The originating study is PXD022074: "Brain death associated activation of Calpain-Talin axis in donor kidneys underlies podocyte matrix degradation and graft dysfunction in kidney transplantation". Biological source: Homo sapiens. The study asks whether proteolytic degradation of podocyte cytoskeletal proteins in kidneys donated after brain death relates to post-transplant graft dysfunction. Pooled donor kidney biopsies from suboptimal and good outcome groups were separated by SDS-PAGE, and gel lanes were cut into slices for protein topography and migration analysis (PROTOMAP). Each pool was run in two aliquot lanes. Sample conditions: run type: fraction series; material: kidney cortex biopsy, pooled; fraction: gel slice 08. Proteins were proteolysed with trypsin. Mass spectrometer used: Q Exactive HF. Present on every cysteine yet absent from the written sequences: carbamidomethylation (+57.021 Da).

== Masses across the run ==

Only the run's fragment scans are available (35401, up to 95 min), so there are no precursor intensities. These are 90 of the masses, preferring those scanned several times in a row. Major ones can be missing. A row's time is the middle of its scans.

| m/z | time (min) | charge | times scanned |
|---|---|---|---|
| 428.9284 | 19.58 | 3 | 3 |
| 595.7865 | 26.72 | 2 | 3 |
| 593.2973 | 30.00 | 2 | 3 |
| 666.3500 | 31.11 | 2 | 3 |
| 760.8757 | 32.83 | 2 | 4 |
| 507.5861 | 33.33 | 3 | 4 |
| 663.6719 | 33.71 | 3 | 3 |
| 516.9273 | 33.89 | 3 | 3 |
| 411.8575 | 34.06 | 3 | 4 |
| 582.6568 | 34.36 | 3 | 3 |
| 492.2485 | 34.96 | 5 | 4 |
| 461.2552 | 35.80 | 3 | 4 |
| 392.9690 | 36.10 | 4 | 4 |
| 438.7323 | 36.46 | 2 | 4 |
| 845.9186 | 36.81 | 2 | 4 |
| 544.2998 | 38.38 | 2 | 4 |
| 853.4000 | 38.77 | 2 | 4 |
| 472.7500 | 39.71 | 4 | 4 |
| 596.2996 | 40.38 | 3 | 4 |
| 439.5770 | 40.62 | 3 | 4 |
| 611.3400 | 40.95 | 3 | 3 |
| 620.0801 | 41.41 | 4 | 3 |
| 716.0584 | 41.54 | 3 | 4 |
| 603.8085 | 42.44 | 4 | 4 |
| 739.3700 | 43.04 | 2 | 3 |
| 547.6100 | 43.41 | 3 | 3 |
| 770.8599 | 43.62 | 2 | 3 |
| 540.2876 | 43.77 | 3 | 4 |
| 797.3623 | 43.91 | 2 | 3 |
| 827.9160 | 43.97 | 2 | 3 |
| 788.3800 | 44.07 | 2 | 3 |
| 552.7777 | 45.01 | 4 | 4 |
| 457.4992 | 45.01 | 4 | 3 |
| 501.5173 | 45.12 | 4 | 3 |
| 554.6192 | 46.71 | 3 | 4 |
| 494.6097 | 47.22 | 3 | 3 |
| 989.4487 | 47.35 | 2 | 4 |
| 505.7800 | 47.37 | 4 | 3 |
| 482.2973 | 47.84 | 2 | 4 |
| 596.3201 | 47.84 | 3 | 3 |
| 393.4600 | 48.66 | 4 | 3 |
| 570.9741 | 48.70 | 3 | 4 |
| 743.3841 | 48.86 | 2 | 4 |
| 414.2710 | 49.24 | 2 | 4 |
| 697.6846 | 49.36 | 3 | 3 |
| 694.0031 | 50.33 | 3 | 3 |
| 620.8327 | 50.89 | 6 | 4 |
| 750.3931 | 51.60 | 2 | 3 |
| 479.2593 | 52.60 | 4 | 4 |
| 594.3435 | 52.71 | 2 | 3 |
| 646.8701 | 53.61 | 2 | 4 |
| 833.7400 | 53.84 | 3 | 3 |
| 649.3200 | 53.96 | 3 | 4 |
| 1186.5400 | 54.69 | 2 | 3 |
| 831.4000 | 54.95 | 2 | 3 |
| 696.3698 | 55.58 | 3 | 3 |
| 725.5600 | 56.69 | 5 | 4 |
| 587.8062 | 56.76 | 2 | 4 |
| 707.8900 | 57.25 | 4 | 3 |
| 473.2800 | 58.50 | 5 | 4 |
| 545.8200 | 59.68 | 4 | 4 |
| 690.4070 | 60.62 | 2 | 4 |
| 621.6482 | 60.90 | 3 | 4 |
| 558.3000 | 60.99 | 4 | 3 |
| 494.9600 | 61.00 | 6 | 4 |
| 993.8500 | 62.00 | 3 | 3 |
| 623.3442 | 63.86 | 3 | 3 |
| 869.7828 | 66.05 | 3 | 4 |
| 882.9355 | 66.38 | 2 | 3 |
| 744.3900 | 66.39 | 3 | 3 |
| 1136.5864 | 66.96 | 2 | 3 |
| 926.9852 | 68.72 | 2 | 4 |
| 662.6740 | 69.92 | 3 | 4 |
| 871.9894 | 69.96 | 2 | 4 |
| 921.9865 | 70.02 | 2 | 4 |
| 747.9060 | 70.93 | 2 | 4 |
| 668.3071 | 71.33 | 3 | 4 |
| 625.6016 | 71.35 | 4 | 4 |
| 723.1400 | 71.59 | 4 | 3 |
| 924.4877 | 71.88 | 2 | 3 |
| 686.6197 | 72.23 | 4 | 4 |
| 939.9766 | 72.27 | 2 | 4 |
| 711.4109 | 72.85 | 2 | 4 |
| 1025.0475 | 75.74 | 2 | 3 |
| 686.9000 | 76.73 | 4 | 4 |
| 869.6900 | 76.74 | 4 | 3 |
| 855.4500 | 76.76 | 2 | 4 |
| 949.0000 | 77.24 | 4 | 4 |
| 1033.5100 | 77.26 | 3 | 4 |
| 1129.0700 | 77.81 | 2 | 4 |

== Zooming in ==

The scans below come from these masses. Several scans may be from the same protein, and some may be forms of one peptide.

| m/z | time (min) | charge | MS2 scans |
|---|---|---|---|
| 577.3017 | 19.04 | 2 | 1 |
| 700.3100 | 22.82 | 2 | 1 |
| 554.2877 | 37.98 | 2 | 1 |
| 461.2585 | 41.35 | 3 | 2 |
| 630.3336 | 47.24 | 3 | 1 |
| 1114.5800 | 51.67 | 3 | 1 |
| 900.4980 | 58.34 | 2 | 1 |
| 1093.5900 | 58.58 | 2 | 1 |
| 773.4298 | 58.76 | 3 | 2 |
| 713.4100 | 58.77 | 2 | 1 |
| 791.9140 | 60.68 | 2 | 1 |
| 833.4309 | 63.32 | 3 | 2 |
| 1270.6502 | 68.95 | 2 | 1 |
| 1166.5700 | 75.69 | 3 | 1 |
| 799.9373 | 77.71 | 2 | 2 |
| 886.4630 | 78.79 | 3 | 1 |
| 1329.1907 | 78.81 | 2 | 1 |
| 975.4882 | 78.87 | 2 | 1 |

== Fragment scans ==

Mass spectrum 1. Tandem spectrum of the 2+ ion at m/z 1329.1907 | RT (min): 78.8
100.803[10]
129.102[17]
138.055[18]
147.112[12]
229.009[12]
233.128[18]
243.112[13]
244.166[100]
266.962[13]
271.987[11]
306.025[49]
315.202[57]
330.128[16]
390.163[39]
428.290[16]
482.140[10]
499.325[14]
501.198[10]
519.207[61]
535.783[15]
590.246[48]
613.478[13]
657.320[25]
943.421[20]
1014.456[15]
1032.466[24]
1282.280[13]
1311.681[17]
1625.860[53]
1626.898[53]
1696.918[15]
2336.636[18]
Fragment annotation:
| m/z | ion |
|---|---|
| 147.112 | y1 +K |
| 244.166 | y2 +P |
| 315.202 | y3 +A |
| 428.290 | y4 +I |
| 499.325 | y5 +A |
| 390.163 | b3 +[Acetyl]-AFE |
| 519.207 | b4 +E |
| 590.246 | b5 +A |
| 1032.466 | b9 |
| 657.320 | b12(2+) +PAI |
| 129.102 | y1-H2O |
| 243.112 | b2-H2O |
| 501.198 | b4-H2O |
| 943.421 | b8-H2O |
| 1014.456 | b9-H2O |
| 233.128 | a2 |
| 330.128 | EEA internal |
Assignment: [Acetyl]-AFEEAEKNAPAIIFIDELDAIAPK
Confidence: low
From: Transitional endoplasmic reticulum ATPase (VCP, P55072), if the peptide is right

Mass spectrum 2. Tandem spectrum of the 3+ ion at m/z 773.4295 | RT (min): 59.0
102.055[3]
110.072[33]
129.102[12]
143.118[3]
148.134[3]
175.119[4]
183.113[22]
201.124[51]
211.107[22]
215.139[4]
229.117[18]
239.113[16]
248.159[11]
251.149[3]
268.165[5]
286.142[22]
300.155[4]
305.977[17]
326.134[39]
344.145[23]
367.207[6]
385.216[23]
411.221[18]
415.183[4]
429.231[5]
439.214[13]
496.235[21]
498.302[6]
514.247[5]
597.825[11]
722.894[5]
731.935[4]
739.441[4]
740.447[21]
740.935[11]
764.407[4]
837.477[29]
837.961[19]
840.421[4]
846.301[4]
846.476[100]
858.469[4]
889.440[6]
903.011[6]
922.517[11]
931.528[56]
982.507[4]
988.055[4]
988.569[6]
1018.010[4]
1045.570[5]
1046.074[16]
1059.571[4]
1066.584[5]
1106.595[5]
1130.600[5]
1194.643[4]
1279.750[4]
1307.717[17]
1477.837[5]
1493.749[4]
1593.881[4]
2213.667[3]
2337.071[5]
Fragment annotation:
| m/z | ion |
|---|---|
| 248.159 | y2 +TK |
| 385.216 | y3 +H |
| 498.302 | y4 +I |
| 739.441 | y6 +LQ |
| 740.447 | y13(2+) |
| 846.476 | y15(2+) +PD |
| 903.011 | y16(2+) +I |
| 931.528 | y17(2+) +G |
| 988.055 | y18(2+) +I |
| 1045.570 | y19(2+) +D |
| 229.117 | b2 +EV |
| 344.145 | b3 +D |
| 514.247 | b5 +IG |
| 129.102 | y1-H2O |
| 367.207 | y3-H2O |
| 837.477 | y15-H2O(2+) |
| 922.517 | y17-H2O(2+) |
| 211.107 | b2-H2O |
| 326.134 | b3-H2O |
| 439.214 | b4-H2O |
| 496.235 | b5-H2O |
| 837.961 | b16-H2O(2+) |
| 102.055 | a1 |
| 201.124 | a2 |
| 239.113 | HT internal |
| 251.149 | IH internal |
| 268.165 | GIP internal |
| 110.072 | imm(H) |
Assignment: EVDIGIPDATGRLEILQIHTK
Confidence: very high
From: Transitional endoplasmic reticulum ATPase (VCP, P55072)

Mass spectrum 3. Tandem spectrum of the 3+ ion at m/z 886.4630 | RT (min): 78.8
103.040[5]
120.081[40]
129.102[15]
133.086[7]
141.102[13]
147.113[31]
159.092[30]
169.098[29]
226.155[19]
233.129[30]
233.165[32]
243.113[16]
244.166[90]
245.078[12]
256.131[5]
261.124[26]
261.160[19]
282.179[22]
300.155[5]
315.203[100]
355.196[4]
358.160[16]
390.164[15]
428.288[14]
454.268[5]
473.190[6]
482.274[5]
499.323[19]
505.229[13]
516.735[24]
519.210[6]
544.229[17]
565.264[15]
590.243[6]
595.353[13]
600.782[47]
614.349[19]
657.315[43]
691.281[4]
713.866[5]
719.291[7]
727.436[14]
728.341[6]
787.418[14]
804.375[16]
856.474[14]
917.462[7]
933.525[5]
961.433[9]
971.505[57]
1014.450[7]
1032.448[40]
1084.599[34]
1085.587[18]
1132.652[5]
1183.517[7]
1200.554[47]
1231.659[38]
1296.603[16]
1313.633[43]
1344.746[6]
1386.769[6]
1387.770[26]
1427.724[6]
Fragment annotation:
| m/z | ion |
|---|---|
| 147.113 | y1 +K |
| 244.166 | y2 +P |
| 315.203 | y3 +A |
| 428.288 | y4 +I |
| 499.323 | y5 +A |
| 614.349 | y6 +D |
| 727.436 | y7 +L |
| 856.474 | y8 +E |
| 971.505 | y9 +D |
| 1084.599 | y10 +I |
| 1231.659 | y11 +F |
| 1344.746 | y12 +I |
| 261.124 | b2 +[Acetyl]-AF |
| 390.164 | b3 +E |
| 519.210 | b4 +E |
| 590.243 | b5 +A |
| 719.291 | b6 +E |
| 961.433 | b8 +KN |
| 1032.448 | b9 +A |
| 516.735 | b9(2+) |
| 565.264 | b10(2+) +P |
| 1200.554 | b11 +A |
| 600.782 | b11(2+) |
| 1313.633 | b12 +I |
| 657.315 | b12(2+) |
| 713.866 | b13(2+) +I |
| 129.102 | y1-H2O |
| 226.155 | y2-H2O |
| 243.113 | b2-H2O |
| 1014.450 | b9-H2O |
| 1183.517 | b11-NH3 |
| 1296.603 | b12-NH3 |
| 233.129 | a2 |
| 141.102 | AP-CO internal |
| 169.098 | AP internal |
| 233.165 | IF-CO internal |
| 245.078 | DE internal |
| 261.160 | IF internal |
| 282.179 | PAI internal |
| 300.155 | LDA internal |
| 358.160 | IDE internal |
| 473.190 | DELD internal |
| 505.229 | FIDE internal |
| 120.081 | imm(F) |
Assignment: [Acetyl]-AFEEAEKNAPAIIFIDELDAIAPK
Confidence: high
From: Transitional endoplasmic reticulum ATPase (VCP, P55072)

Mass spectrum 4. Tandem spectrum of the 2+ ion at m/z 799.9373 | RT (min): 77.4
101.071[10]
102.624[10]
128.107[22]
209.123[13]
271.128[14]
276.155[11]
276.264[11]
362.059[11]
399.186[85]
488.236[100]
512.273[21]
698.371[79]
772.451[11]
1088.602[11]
Fragment annotation:
| m/z | ion |
|---|---|
| 276.155 | y2 +EK |
| 488.236 | y4 +PD |
| 698.371 | y6 +PL |
| 271.128 | b2 +[Acetyl]-LD |
| 399.186 | b3 +Q |
| 512.273 | b4 +L |
| 128.107 | a1 |
| 101.071 | imm(Q) |
Assignment: [Acetyl]-LDQLIYIPLPDEK
Confidence: high
From: Transitional endoplasmic reticulum ATPase (VCP, P55072)

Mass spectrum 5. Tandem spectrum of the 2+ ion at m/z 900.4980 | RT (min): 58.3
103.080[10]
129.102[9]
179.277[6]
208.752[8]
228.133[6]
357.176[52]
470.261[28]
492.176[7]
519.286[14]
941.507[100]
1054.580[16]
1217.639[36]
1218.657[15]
Fragment annotation:
| m/z | ion |
|---|---|
| 519.286 | y4 |
| 941.507 | y8 |
| 1054.580 | y9 +I |
| 1217.639 | y10 +Y |
| 357.176 | b3 +LDQ |
| 470.261 | b4 +L |
Assignment: LDQLIYIPLPDEKSR
Confidence: high
From: Transitional endoplasmic reticulum ATPase (VCP, P55072)

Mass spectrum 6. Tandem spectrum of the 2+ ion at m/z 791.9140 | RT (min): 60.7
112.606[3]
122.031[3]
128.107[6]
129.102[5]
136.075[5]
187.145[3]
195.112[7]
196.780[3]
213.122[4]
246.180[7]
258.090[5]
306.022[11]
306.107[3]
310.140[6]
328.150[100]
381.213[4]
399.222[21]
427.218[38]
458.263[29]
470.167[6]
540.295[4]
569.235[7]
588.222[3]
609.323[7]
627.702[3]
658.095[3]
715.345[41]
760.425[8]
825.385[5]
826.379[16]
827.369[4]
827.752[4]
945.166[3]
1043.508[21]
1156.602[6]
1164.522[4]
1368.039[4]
Fragment annotation:
| m/z | ion |
|---|---|
| 246.180 | y2 +VK |
| 458.263 | y4 +PD |
| 715.345 | y6 +PC |
| 1043.508 | y9 +SIQ |
| 1156.602 | y10 +I |
| 213.122 | b2 +[Acetyl]-LG |
| 328.150 | b3 +D |
| 427.218 | b4 +V |
| 540.295 | b5 +I |
| 129.102 | y1-H2O |
| 825.385 | y7-H2O |
| 826.379 | y7-NH3 |
| 195.112 | b2-H2O |
| 310.140 | b3-H2O |
| 609.323 | b6-H2O |
| 128.107 | a1 |
| 399.222 | a4 |
| 258.090 | PC internal |
| 470.167 | PCPD internal |
| 569.235 | PCPDV internal |
Assignment: [Acetyl]-LGDVISIQPCPDVK
Confidence: high
From: Transitional endoplasmic reticulum ATPase (VCP, P55072)

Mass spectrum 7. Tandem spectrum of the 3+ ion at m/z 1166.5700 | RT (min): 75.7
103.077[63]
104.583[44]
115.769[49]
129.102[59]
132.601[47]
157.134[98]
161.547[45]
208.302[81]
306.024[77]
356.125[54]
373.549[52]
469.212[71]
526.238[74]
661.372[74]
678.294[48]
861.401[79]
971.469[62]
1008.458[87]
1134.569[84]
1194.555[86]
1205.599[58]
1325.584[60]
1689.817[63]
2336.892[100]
Fragment annotation:
| m/z | ion |
|---|---|
| 861.401 | y8 |
| 1008.458 | y9 +F |
| 1194.555 | y10 +W |
| 1325.584 | y11 +M |
| 157.134 | a2 |
Assignment: AIANECQANFISIKGPELLTMWFGESEANVR at M+2
Confidence: very low
Also possible: AIAN[Deamidated]ECQANFISIKGPELLTMWFGESEANVR at M+1, very low; AIANECQAN[Deamidated]FISIKGPELLTMWFGESEANVR at M+1, very low; AIANECQ[Deamidated]ANFISIKGPELLTMWFGESEANVR at M+1, very low
From: Transitional endoplasmic reticulum ATPase (VCP, P55072), if the peptide is right

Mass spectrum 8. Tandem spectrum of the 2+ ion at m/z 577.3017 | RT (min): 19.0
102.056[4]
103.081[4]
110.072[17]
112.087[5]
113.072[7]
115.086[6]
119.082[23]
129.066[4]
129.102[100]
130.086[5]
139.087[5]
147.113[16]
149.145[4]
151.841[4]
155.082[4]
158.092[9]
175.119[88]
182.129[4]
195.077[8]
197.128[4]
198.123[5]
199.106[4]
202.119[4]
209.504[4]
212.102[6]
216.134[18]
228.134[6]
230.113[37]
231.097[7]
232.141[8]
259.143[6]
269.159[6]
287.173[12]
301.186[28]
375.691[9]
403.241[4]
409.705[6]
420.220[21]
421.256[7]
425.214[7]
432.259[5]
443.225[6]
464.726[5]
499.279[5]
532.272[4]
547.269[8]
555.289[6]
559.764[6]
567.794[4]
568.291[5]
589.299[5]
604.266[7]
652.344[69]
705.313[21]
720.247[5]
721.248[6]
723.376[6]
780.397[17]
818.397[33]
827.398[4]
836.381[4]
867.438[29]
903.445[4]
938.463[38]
Fragment annotation:
| m/z | ion |
|---|---|
| 175.119 | y1 +R |
| 232.141 | y2 +G |
| 555.289 | y5 +PPE |
| 652.344 | y6 +P |
| 723.376 | y7 +A |
| 780.397 | y8 +G |
| 867.438 | y9 +S |
| 938.463 | y10 +A |
| 216.134 | b2 +SK |
| 287.173 | b3 +A |
| 158.092 | y1-NH3 |
| 425.214 | y9-H2O(2+) |
| 198.123 | b2-H2O |
| 199.106 | b2-NH3 |
| 269.159 | b3-H2O |
| 568.291 | p-H2O(2+) |
| 102.056 | imm(E) |
| 112.087 | imm(R-NH3) |
Assignment: SKASGAPPPEGR
Confidence: very high
From: Taperin (TPRN, Q4KMQ1)

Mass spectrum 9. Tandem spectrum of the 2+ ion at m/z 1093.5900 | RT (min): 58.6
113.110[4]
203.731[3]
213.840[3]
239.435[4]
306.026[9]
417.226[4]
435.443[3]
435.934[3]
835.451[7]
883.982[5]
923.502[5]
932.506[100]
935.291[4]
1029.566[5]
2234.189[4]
Fragment annotation: no assignments
Assignment: none found

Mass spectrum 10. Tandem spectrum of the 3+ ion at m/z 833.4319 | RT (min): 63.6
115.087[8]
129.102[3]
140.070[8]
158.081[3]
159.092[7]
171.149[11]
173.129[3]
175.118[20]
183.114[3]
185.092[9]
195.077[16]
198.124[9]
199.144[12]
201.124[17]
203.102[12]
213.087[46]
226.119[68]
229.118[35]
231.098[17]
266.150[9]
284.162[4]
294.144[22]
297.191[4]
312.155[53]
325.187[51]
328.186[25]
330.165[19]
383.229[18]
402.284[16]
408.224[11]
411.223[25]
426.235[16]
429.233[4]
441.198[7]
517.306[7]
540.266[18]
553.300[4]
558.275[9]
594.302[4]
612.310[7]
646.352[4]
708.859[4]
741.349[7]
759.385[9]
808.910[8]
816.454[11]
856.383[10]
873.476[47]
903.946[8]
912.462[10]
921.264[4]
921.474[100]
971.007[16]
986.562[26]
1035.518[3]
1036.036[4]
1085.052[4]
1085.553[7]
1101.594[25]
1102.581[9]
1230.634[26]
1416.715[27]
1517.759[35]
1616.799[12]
Fragment annotation:
| m/z | ion |
|---|---|
| 175.118 | y1 +R |
| 402.284 | y3 +VK |
| 517.306 | y4 +D |
| 646.352 | y5 +E |
| 816.454 | y7 +GL |
| 873.476 | y8 +G |
| 986.562 | y9 +I |
| 1101.594 | y10 +D |
| 1230.634 | y11 +E |
| 1416.715 | y12 +W |
| 708.859 | y12(2+) |
| 1517.759 | y13 +T |
| 759.385 | y13(2+) |
| 808.910 | y14(2+) +V |
| 921.474 | y16(2+) +PQ |
| 971.007 | y17(2+) +V |
| 1035.518 | y18(2+) +E |
| 1085.052 | y19(2+) +V |
| 231.098 | b2 +ET |
| 330.165 | b3 +V |
| 429.233 | b4 +V |
| 558.275 | b5 +E |
| 912.462 | y16-H2O(2+) |
| 213.087 | b2-H2O |
| 312.155 | b3-H2O |
| 411.223 | b4-H2O |
| 540.266 | b5-H2O |
| 203.102 | a2 |
| 171.149 | VV-CO internal |
| 173.129 | TV-CO internal |
| 183.114 | TV-H2O internal |
| 198.124 | PQ-CO internal |
| 199.144 | VV internal |
| 201.124 | TV internal |
| 226.119 | PQ internal |
| 229.118 | VE internal |
| 325.187 | VPQ internal |
| 328.186 | VVE internal |
| 426.235 | PQVT internal |
| 612.310 | PQVTW internal |
| 159.092 | imm(W) |
| 1085.553 | y19(2+)+i |
Assignment: ETVVEVPQVTWEDIGGLEDVKR
Confidence: very high
From: Transitional endoplasmic reticulum ATPase (VCP, P55072)

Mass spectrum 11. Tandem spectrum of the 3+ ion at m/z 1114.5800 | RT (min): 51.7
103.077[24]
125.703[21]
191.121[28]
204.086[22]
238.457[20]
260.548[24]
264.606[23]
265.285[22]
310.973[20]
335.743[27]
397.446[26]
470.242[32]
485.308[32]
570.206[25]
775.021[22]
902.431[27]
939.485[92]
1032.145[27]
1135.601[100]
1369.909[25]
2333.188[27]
Fragment annotation:
| m/z | ion |
|---|---|
| 485.308 | y5 |
| 939.485 | y11 |
| 470.242 | y11(2+) |
| 1135.601 | y13 +PV |
| 902.431 | b18-NH3(2+) |
Assignment: QSVELPKGDLGPASPSQELGSQPVPGGDGAPALGK at M+1
Confidence: low
From: Taperin (TPRN, Q4KMQ1), if the peptide is right

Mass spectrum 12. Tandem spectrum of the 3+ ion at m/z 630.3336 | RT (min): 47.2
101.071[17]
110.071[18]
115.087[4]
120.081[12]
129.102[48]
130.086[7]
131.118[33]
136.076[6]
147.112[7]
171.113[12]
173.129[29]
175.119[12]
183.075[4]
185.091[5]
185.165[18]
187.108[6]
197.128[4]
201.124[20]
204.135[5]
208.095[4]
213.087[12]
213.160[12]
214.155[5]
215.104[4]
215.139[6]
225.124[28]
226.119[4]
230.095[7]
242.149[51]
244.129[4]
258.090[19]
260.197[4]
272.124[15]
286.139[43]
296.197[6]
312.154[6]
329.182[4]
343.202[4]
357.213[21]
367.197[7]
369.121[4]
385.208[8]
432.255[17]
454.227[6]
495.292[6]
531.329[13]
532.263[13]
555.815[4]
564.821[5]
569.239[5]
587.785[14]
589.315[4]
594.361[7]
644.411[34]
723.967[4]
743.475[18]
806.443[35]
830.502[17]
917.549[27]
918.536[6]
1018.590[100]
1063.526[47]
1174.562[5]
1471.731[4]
Fragment annotation:
| m/z | ion |
|---|---|
| 147.112 | y1 +K |
| 204.135 | y2 +G |
| 367.197 | y3 +Y |
| 495.292 | y4 +K |
| 594.361 | y5 +V |
| 806.443 | y7 +PD |
| 1063.526 | y9 +PC |
| 532.263 | y9(2+) |
| 171.113 | b2 +LG |
| 286.139 | b3 +D |
| 385.208 | b4 +V |
| 129.102 | y1-H2O |
| 130.086 | y1-NH3 |
| 187.108 | y2-NH3 |
| 1174.562 | y10-NH3 |
| 587.785 | y10-NH3(2+) |
| 357.213 | a4 |
| 272.124 | GDV internal |
| 312.154 | PDV internal |
| 329.182 | SIQ internal |
| 569.239 | PCPDV internal |
| 101.071 | imm(Q) |
| 136.076 | imm(Y) |
Assignment: LGDVISIQPCPDVKYGK
Confidence: very high
From: Transitional endoplasmic reticulum ATPase (VCP, P55072)
Apparently also in the isolation window: LQTSSVLVSGLR, 2+, precursor 630.37. Ions: y1 175.119, b2 242.149, y4 432.255, y5 531.329, y6 644.411, y7 743.475, y10 1018.590

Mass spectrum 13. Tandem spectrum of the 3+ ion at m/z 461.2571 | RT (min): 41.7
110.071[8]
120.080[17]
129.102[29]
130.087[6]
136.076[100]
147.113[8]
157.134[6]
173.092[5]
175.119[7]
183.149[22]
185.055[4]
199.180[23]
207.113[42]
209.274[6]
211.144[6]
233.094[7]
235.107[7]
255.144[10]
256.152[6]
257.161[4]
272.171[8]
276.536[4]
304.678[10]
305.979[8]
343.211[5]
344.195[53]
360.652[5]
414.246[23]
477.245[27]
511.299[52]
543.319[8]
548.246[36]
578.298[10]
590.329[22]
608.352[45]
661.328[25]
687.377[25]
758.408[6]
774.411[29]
Fragment annotation:
| m/z | ion |
|---|---|
| 175.119 | y1 +R |
| 272.171 | y2 +P |
| 343.211 | y3 +A |
| 414.246 | y4 +A |
| 511.299 | y5 +P |
| 256.152 | y5(2+) |
| 608.352 | y6 +P |
| 304.678 | y6(2+) |
| 578.298 | y10(2+) |
| 774.411 | b6 |
| 255.144 | y2-NH3 |
| 199.180 | a2 |
| 548.246 | ERFD internal |
| 120.080 | imm(F) |
Assignment: LLERFDPPAAPR
Confidence: very high
From: Taperin (TPRN, Q4KMQ1)

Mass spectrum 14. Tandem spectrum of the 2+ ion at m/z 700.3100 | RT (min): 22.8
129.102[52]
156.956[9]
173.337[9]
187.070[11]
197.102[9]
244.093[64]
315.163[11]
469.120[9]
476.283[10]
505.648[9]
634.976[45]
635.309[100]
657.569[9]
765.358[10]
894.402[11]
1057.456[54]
Fragment annotation:
| m/z | ion |
|---|---|
| 476.283 | y4 |
| 765.358 | y6 +CE |
| 894.402 | y7 +E |
| 1057.456 | y8 +Y |
| 187.070 | b2 +DA |
| 244.093 | b3 +G |
| 129.102 | y1-H2O |
Assignment: DAGVYECESKNK
Confidence: very high
From: Vascular cell adhesion protein 1 (VCAM1, P19320)

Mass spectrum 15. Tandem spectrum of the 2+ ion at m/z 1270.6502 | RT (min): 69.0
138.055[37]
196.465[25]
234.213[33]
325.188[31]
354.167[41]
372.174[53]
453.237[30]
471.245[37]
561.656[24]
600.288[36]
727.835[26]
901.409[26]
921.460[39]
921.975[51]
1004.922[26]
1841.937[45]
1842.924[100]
Fragment annotation:
| m/z | ion |
|---|---|
| 1841.937 | y16 |
| 372.174 | b3 +[Acetyl]-ETV |
| 471.245 | b4 +V |
| 600.288 | b5 +E |
| 354.167 | b3-H2O |
| 453.237 | b4-H2O |
| 325.188 | VPQ internal |
Assignment: [Acetyl]-ETVVEVPQVTWEDIGGLEDVKR
Confidence: very low
From: Transitional endoplasmic reticulum ATPase (VCP, P55072), if the peptide is right

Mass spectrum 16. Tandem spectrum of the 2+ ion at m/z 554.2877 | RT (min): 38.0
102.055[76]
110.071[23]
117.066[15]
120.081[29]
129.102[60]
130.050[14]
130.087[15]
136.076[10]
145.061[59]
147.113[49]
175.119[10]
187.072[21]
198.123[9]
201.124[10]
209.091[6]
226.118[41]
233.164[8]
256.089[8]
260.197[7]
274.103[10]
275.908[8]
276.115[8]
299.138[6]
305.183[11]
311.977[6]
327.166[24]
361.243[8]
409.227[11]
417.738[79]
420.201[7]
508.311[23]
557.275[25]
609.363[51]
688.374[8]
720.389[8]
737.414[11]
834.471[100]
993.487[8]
Fragment annotation:
| m/z | ion |
|---|---|
| 147.113 | y1 +K |
| 260.197 | y2 +L |
| 361.243 | y3 +T |
| 508.311 | y4 +F |
| 609.363 | y5 +T |
| 305.183 | y5(2+) |
| 737.414 | y6 +Q |
| 834.471 | y7 +P |
| 417.738 | y7(2+) |
| 145.061 | b2 +SG |
| 274.103 | b3 +E |
| 129.102 | y1-H2O |
| 130.087 | y1-NH3 |
| 720.389 | y6-NH3 |
| 409.227 | y7-NH3(2+) |
| 256.089 | b3-H2O |
| 117.066 | a2 |
| 187.072 | GE internal |
| 198.123 | PQ-CO internal |
| 226.118 | PQ internal |
| 327.166 | PQT internal |
| 102.055 | imm(E) |
| 120.081 | imm(F) |
Assignment: SGEPQTFTLK
Confidence: very high
From: Integrin beta-1 (ITGB1, P05556)

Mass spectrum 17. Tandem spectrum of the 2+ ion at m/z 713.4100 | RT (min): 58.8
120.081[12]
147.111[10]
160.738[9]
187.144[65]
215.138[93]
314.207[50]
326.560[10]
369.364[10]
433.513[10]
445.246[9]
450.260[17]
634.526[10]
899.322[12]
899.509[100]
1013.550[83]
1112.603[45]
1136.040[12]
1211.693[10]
Fragment annotation:
| m/z | ion |
|---|---|
| 899.509 | y7 |
| 450.260 | y7(2+) |
| 1013.550 | y8 +N |
| 1211.693 | y10 +VV |
| 215.138 | b2 +TL |
| 314.207 | b3 +V |
| 187.144 | a2 |
Assignment: TLVVNPWLTQVR
Confidence: high
From: Low-density lipoprotein receptor-related protein 2 (LRP2, P98164)

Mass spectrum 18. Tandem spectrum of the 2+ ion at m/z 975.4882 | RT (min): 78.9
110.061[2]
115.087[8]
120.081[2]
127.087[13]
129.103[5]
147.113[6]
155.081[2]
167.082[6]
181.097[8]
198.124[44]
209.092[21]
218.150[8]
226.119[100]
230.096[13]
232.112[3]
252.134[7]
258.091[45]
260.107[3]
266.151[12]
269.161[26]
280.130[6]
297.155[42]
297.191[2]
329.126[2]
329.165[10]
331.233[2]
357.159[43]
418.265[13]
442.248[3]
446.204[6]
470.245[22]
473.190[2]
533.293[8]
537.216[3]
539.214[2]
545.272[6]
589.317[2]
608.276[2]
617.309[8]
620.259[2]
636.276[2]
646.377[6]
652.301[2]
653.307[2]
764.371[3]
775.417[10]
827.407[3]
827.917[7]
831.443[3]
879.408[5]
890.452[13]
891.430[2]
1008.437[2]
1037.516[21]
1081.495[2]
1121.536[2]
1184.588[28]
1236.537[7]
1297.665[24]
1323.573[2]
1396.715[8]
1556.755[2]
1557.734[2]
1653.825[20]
Fragment annotation:
| m/z | ion |
|---|---|
| 147.113 | y1 +K |
| 218.150 | y2 +A |
| 331.233 | y3 +I |
| 418.265 | y4 +S |
| 533.293 | y5 +D |
| 646.377 | y6 +L |
| 775.417 | y7 +E |
| 890.452 | y8 +D |
| 1037.516 | y9 +F |
| 1184.588 | y10 +F |
| 1297.665 | y11 +L |
| 1556.755 | y13 +CV |
| 1653.825 | y14 +P |
| 827.407 | y14(2+) |
| 155.081 | b1 +[Delta:H(2)C(2)]-Q |
| 226.119 | b2 +A |
| 297.155 | b3 +A |
| 653.307 | b6 +PCV |
| 129.103 | y1-H2O |
| 209.092 | b2-NH3 |
| 280.130 | b3-NH3 |
| 537.216 | b5-NH3 |
| 636.276 | b6-NH3 |
| 127.087 | a1 |
| 198.124 | a2 |
| 269.161 | a3 |
| 230.096 | PC-CO internal |
| 232.112 | CV-CO internal |
| 258.091 | PC internal |
| 260.107 | CV internal |
| 329.126 | APC internal |
| 357.159 | PCV internal |
| 470.245 | PCVL internal |
| 473.190 | DELD internal |
| 539.214 | FFDE internal |
| 617.309 | PCVLF internal |
| 120.081 | imm(F) |
Assignment: [Delta:H(2)C(2)]-QAAPCVLFFDELDSIAK
Confidence: high
From: Transitional endoplasmic reticulum ATPase (VCP, P55072)

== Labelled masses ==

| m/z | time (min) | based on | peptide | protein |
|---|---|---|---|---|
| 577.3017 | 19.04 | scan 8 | SKASGAPPPEGR | TPRN |
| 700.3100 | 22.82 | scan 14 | DAGVYECESKNK | VCAM1 |
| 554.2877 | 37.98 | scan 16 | SGEPQTFTLK | ITGB1 |
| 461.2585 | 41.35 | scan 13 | LLERFDPPAAPR | TPRN |
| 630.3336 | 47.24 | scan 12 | LGDVISIQPCPDVKYGK | VCP |
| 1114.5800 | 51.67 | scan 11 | QSVELPKGDLGPASPSQELGSQPVPGGDGAPALGK at M+1 (uncertain) | TPRN, if the peptide is right |
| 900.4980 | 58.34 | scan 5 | LDQLIYIPLPDEKSR | VCP |
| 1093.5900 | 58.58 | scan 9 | unknown | - |
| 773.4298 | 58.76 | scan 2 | EVDIGIPDATGRLEILQIHTK | VCP |
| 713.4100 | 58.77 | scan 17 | TLVVNPWLTQVR | LRP2 |
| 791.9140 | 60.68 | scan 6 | [Acetyl]-LGDVISIQPCPDVK | VCP |
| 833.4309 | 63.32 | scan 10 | ETVVEVPQVTWEDIGGLEDVKR | VCP |
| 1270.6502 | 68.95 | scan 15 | [Acetyl]-ETVVEVPQVTWEDIGGLEDVKR (only a guess) | VCP, if the peptide is right |
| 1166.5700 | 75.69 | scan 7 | AIANECQANFISIKGPELLTMWFGESEANVR at M+2 (only a guess) | VCP, if the peptide is right |
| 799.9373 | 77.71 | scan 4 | [Acetyl]-LDQLIYIPLPDEK | VCP |
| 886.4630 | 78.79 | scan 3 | [Acetyl]-AFEEAEKNAPAIIFIDELDAIAPK | VCP |
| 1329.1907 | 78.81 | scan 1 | [Acetyl]-AFEEAEKNAPAIIFIDELDAIAPK (only a guess) | VCP, if the peptide is right |
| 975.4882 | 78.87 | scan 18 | [Delta:H(2)C(2)]-QAAPCVLFFDELDSIAK | VCP |

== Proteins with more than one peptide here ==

- Scans 2, 3, 4, 5, 6, 10, 12 and 18: 8 peptides of Transitional endoplasmic reticulum ATPase (VCP, P55072). These scans cover residues 96-112, 289-312, 366-386, 466-487, 568-584 and 639-653 of its 806 residues. Scans 1, 7 and 15 may belong here too.
- Scans 8 and 13: 2 peptides of Taperin (TPRN, Q4KMQ1). These scans cover residues 136-147 and 337-348 of its 711 residues. Scan 11 may belong here too.